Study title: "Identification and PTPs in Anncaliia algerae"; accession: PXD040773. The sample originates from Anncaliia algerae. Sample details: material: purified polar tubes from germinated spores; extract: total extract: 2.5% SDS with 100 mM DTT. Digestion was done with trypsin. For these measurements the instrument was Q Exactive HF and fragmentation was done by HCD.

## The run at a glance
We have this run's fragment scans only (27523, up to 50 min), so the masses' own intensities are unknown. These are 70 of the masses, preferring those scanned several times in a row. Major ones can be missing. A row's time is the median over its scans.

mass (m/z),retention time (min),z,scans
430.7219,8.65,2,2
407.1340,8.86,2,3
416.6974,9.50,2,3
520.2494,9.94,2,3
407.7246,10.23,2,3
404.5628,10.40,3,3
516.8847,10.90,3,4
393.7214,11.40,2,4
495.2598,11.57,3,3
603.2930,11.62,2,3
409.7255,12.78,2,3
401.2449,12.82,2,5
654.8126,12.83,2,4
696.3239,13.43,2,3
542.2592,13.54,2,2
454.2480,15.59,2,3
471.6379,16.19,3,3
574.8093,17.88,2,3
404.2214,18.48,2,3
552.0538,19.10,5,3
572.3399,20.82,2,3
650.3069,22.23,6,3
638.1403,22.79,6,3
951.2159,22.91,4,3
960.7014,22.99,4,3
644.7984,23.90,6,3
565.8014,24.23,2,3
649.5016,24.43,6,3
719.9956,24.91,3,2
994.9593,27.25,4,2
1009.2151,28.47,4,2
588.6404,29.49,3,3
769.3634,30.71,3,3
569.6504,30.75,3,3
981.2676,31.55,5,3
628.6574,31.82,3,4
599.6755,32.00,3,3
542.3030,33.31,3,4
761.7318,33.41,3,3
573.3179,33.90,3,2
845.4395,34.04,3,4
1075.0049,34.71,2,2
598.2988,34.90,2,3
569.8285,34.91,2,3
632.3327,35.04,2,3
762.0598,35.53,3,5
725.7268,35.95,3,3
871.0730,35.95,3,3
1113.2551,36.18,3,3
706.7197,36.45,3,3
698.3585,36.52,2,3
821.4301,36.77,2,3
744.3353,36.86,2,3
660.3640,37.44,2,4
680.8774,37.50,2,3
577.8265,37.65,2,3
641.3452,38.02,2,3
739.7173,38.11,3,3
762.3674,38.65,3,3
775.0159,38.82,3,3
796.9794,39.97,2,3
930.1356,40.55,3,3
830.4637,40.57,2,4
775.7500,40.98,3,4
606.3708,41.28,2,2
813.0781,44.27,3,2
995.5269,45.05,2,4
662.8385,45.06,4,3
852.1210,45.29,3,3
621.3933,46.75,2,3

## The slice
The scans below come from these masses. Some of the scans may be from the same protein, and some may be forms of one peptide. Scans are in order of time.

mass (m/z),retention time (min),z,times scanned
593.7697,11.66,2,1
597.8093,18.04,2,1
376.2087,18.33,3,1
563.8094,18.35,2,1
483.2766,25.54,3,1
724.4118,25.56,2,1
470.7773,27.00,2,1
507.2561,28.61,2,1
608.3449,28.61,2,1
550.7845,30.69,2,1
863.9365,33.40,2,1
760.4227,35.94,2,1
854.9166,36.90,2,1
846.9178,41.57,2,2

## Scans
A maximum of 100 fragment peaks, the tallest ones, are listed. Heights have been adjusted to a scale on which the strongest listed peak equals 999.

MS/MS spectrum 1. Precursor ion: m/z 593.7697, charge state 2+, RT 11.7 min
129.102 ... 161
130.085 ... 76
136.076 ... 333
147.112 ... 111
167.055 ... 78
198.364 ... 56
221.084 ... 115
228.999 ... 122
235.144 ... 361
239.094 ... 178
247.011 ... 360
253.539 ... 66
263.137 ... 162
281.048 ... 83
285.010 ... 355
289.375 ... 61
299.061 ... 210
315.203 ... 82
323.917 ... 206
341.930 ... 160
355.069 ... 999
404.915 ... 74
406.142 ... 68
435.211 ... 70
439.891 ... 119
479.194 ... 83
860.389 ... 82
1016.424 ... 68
Fragment ions: nothing assigned
Peptide: no reliable match

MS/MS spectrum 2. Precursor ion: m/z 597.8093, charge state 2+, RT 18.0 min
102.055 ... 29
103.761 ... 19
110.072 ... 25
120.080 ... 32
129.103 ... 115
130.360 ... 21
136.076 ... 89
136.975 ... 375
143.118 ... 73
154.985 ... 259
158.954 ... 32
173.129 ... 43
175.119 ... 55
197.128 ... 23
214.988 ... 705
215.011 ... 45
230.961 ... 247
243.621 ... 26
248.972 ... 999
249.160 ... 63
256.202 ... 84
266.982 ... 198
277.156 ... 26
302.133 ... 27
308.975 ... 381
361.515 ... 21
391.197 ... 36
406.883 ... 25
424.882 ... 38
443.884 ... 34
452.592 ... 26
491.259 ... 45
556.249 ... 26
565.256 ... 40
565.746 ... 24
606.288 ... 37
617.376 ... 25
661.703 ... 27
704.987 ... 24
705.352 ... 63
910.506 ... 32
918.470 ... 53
Fragment ions:
136.076	imm Y
175.119	y1
249.160	a2
277.156	b2
391.197	b3
491.259	y4
606.288	y5
705.352	y6
918.470	y8
Peptide: LYNVVDSTQR
ID confidence: strong
Other candidates: none in contention

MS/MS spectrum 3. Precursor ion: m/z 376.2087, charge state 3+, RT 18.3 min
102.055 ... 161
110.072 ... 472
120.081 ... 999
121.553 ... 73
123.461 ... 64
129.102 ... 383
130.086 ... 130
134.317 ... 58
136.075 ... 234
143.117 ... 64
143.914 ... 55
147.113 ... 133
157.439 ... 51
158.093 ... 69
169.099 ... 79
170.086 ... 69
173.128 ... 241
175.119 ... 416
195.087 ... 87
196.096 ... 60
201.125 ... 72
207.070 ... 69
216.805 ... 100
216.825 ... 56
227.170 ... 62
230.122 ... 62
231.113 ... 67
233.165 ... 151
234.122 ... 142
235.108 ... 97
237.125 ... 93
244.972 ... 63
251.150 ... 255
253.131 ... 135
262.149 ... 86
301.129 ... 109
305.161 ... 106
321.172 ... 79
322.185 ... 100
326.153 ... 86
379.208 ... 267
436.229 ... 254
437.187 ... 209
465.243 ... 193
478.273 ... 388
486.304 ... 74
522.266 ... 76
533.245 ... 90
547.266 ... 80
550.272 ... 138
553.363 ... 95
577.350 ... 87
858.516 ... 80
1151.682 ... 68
Fragment ions:
110.072	imm H
120.081	imm F
158.093	y1-NH3
175.119	y1
195.087	b2
305.161	y2-NH3
322.185	y2
379.208	y3
437.187	b4
478.273	y4
533.245	b5-NH3
550.272	b5
577.350	y5
Peptide: GHNQLVVGFR
ID confidence: very strong
Other candidates: none in contention

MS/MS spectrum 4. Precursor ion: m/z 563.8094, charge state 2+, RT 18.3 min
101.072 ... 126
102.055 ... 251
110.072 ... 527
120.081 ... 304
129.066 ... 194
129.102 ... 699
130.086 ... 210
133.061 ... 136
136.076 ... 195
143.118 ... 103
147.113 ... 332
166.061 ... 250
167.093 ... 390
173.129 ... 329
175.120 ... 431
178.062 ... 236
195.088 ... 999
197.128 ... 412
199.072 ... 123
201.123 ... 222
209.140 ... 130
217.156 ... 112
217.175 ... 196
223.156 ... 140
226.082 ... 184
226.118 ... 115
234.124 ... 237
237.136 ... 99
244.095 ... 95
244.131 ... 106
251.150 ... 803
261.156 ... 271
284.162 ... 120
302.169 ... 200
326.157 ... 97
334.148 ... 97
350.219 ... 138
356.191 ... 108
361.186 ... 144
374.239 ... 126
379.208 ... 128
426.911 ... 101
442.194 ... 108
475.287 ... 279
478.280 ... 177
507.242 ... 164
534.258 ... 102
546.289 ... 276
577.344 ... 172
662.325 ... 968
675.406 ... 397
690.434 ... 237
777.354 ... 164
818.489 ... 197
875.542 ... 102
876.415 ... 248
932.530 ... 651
Same neutral mass as scan 3, at another charge and at about the same time. Shared peaks include scan 3's b2, y1, y3, y4 and y5.
Fragment ions:
101.072	imm Q
110.072	imm H
120.081	imm F
167.093	a2
175.120	y1
195.088	b2
356.191	internal NQL
379.208	y3
478.280	y4
577.344	y5
690.434	y6
818.489	y7
932.530	y8
Peptide: GHNQLVVGFR
ID confidence: very strong
Other candidates: none in contention

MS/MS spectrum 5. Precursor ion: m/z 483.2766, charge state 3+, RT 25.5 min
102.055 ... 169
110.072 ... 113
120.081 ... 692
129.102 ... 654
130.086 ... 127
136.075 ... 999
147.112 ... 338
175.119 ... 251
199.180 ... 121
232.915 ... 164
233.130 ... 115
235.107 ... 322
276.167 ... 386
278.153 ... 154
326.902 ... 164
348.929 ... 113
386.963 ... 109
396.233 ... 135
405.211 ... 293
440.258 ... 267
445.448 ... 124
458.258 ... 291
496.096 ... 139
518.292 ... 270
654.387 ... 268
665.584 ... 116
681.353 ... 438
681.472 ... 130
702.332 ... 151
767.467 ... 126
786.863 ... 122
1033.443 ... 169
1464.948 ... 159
Fragment ions:
102.055	imm E
136.075	imm Y
175.119	y1
276.167	y2
405.211	y3
440.258	b4-H2O
458.258	b4
518.292	y4
654.387	b6
681.353	y5
767.467	b7
Peptide: KSEIPVIYIETR
ID confidence: very strong
Other candidates: none in contention

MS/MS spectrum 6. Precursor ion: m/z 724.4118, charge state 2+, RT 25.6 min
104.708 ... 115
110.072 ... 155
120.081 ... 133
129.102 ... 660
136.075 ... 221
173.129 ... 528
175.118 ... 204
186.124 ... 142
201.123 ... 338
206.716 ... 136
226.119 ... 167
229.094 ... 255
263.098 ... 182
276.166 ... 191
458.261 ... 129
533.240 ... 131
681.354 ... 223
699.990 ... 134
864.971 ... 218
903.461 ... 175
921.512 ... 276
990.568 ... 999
The same neutral mass as scan 5, in a different charge state and at about the same time. Recurring here: that scan's b4, y1, y2 and y5.
Fragment ions:
136.075	imm Y
175.118	y1
276.166	y2
458.261	b4
681.354	y5
990.568	y8
Peptide: KSEIPVIYIETR
ID confidence: strong
Other candidates: none in contention

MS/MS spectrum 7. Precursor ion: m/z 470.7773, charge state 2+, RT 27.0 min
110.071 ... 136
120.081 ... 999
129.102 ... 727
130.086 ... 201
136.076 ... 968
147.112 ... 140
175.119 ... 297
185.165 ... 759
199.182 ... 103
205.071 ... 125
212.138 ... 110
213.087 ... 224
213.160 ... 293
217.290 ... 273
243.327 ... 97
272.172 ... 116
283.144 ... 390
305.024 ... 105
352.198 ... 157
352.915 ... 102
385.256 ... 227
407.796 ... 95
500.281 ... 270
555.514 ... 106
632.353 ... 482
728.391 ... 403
Fragment ions:
175.119	y1
185.165	a2
213.160	b2
272.172	y2
385.256	y3
500.281	y4
728.391	y6
Peptide: LVIDDLPR
ID confidence: very strong
Other candidates: none in contention

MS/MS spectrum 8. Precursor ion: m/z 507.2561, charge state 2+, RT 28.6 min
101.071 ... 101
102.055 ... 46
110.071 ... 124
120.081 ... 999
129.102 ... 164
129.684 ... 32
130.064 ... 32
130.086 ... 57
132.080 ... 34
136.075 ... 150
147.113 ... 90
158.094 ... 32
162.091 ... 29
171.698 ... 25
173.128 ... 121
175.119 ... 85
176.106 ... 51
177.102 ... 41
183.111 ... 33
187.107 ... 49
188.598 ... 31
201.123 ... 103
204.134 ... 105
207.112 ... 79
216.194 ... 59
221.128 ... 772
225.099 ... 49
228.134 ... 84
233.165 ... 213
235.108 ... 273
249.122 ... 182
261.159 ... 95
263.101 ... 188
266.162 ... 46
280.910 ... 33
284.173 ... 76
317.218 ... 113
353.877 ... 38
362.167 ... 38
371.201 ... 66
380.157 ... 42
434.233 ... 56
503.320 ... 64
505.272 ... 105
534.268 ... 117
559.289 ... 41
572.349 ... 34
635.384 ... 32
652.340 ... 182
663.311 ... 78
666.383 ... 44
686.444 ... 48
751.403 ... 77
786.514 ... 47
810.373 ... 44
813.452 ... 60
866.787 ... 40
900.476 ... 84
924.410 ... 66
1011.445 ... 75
Fragment ions:
120.081	imm F
158.094	y1-NH3
175.119	y1
235.108	a2
263.101	b2
362.167	b3
434.233	y4
505.272	y5
652.340	y6
663.311	b6-H2O
751.403	y7
Peptide: DFVFATTGR
ID confidence: very strong
Other candidates: none in contention
Looks chimeric with: TFIFSNFEYSHK (3+), giving y1 147.113, b2 249.122, y3 371.201, y6 810.373, y7 924.410, y8 1011.445

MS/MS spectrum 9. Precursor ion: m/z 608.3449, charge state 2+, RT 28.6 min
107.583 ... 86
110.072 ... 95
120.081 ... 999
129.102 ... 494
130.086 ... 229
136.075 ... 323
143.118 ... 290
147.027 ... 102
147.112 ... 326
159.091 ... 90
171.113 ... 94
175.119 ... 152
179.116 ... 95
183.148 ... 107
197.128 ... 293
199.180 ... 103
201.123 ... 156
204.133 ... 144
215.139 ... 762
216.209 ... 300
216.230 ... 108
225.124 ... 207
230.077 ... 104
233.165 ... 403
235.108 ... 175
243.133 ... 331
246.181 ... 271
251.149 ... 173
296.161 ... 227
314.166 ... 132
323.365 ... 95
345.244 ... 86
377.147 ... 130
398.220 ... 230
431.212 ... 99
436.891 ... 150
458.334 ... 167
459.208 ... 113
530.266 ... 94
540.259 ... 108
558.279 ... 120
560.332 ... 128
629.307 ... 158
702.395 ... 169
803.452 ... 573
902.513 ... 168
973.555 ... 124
Fragment ions:
129.102	y1-H2O
130.086	y1-NH3
147.112	y1
215.139	a2
225.124	b2-H2O
243.133	b2
246.181	y2
296.161	b3-H2O
314.166	b3
345.244	y3
458.334	y4
459.208	internal TEDL
702.395	y6
803.452	y7
902.513	y8
973.555	y9
Peptide: ELAVTEDLVVK
ID confidence: very strong
Other candidates: none in contention

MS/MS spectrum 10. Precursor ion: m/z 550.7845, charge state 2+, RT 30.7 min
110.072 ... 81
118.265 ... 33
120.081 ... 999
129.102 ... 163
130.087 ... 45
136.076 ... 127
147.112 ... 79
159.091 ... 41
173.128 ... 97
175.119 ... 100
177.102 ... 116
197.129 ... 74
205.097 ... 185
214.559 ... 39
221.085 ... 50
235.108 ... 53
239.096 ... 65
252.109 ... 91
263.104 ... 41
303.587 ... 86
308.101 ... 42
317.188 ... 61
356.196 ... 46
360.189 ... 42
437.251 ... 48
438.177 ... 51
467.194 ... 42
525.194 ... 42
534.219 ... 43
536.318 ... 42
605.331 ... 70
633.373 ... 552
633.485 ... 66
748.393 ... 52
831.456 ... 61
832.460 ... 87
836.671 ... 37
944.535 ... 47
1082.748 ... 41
Fragment ions:
120.081	imm F
136.076	imm Y
175.119	y1
177.102	a2
197.129	internal PV
205.097	b2
235.108	internal FD-CO
263.104	internal FD
317.188	y5 2+
360.189	internal PVY
437.251	y3
467.194	b4
536.318	y4
633.373	y5
748.393	y6
Peptide: FGFDPVYVR at M+1
ID confidence: very strong
Other candidates: none in contention

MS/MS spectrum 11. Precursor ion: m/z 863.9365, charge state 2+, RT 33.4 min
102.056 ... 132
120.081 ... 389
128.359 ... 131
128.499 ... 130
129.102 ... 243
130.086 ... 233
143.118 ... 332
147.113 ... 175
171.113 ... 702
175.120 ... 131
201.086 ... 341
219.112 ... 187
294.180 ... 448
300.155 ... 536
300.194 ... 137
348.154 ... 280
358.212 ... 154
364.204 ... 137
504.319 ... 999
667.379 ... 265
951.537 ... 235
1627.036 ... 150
Fragment ions:
102.056	imm E
120.081	imm F
129.102	y1-H2O
130.086	y1-NH3
143.118	a2
147.113	y1
171.113	b2
201.086	internal AE
219.112	internal FA
294.180	y2
300.155	b3
348.154	internal AEF
358.212	internal PIF
504.319	y4
667.379	y5
951.537	y8
Peptide: VAEFAEEGVQYPIFK
ID confidence: very strong
Other candidates: none in contention

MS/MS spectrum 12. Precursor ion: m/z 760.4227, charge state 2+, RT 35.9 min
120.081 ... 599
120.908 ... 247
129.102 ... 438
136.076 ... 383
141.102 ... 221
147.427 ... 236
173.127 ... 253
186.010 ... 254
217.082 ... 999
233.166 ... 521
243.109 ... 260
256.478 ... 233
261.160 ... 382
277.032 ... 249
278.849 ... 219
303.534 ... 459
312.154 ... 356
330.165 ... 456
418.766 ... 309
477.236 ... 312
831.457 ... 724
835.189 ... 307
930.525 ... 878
Fragment ions:
120.081	imm F
129.102	y1-H2O
217.082	b2
233.166	internal IF-CO
243.109	internal NQ
261.160	internal IF
312.154	b3-H2O
330.165	b3
477.236	b4
831.457	y7
930.525	y8
Peptide: SEIFIVSINQLEK
ID confidence: strong
Other candidates: none in contention

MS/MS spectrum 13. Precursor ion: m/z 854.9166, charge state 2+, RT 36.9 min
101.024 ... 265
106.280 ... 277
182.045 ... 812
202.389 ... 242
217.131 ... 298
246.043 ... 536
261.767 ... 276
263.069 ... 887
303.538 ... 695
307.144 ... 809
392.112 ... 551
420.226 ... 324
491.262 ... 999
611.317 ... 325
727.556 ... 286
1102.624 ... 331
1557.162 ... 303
Fragment ions:
263.069	b2
307.144	y2
392.112	b3
420.226	y3
491.262	y4
1102.624	y10
Peptide: DM[+15.9949]ESQANSILLALC[+57.0215]K
ID confidence: strong
Other candidates: none in contention

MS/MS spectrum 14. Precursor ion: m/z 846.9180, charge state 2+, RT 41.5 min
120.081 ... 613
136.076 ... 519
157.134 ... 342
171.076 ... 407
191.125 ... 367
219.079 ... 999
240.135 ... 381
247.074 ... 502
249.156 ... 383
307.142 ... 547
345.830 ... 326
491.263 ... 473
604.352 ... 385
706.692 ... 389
Against scan 13, this peptide measures about 16.00 Da lighter. Shared peaks include scan 13's y2 and y4. Moved by the same mass: that scan's b2 to 247.074.
Fragment ions:
219.079	a2
247.074	b2
307.142	y2
491.263	y4
604.352	y5
Peptide: DMESQANSILLALC[+57.0215]K
ID confidence: strong
Other candidates: none in contention

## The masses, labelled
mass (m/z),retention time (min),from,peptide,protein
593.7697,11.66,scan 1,unknown,-
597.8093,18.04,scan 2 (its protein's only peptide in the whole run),LYNVVDSTQR,Chromatin assembly factor 1 subunit A dimerization domain-containing protein (A0A059F513) (rests on one peptide)
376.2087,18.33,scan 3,GHNQLVVGFR,Ribosomal protein eL8/eL30/eS12/Gadd45 domain-containing protein (A0A059F4B9)
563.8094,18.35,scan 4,GHNQLVVGFR,Ribosomal protein eL8/eL30/eS12/Gadd45 domain-containing protein (A0A059F4B9)
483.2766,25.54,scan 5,KSEIPVIYIETR,Ribosomal protein eL8/eL30/eS12/Gadd45 domain-containing protein (A0A059F4B9)
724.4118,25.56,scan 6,KSEIPVIYIETR,Ribosomal protein eL8/eL30/eS12/Gadd45 domain-containing protein (A0A059F4B9)
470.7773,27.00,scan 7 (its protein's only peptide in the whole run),LVIDDLPR,RRM domain-containing protein (A0A059F5Q2) (rests on one peptide)
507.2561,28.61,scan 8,DFVFATTGR,Ribosomal protein eL8/eL30/eS12/Gadd45 domain-containing protein (A0A059F4B9)
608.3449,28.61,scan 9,ELAVTEDLVVK,60S ribosomal protein L20 (A0A059F0B7)
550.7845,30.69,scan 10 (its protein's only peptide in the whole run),FGFDPVYVR at M+1,RRM domain-containing protein (A0A059F5Q2) (rests on one peptide)
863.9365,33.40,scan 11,VAEFAEEGVQYPIFK,60S ribosomal protein L20 (A0A059F0B7)
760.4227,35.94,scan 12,SEIFIVSINQLEK,60S ribosomal protein L20 (A0A059F0B7)
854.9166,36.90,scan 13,DM[+15.9949]ESQANSILLALC[+57.0215]K,Ribosomal protein eL8/eL30/eS12/Gadd45 domain-containing protein (A0A059F4B9)
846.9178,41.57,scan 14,DMESQANSILLALC[+57.0215]K,Ribosomal protein eL8/eL30/eS12/Gadd45 domain-containing protein (A0A059F4B9)

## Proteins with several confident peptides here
- Scans 3, 4, 5, 6, 8, 13 and 14: 4 peptides of Ribosomal protein eL8/eL30/eS12/Gadd45 domain-containing protein (H312_00590, A0A059F4B9). These scans cover residues 21-30, 49-75 and 95-103 of its 118 residues.
- Scans 7 and 10: 2 peptides of RRM domain-containing protein (H312_00357, A0A059F5Q2). These scans cover residues 208-215 and 229-237 of its 346 residues.
- Scans 9, 11 and 12: 3 peptides of 60S ribosomal protein L20 (H312_02000, A0A059F0B7). These scans cover residues 130-142, 150-164 and 166-176 of its 182 residues.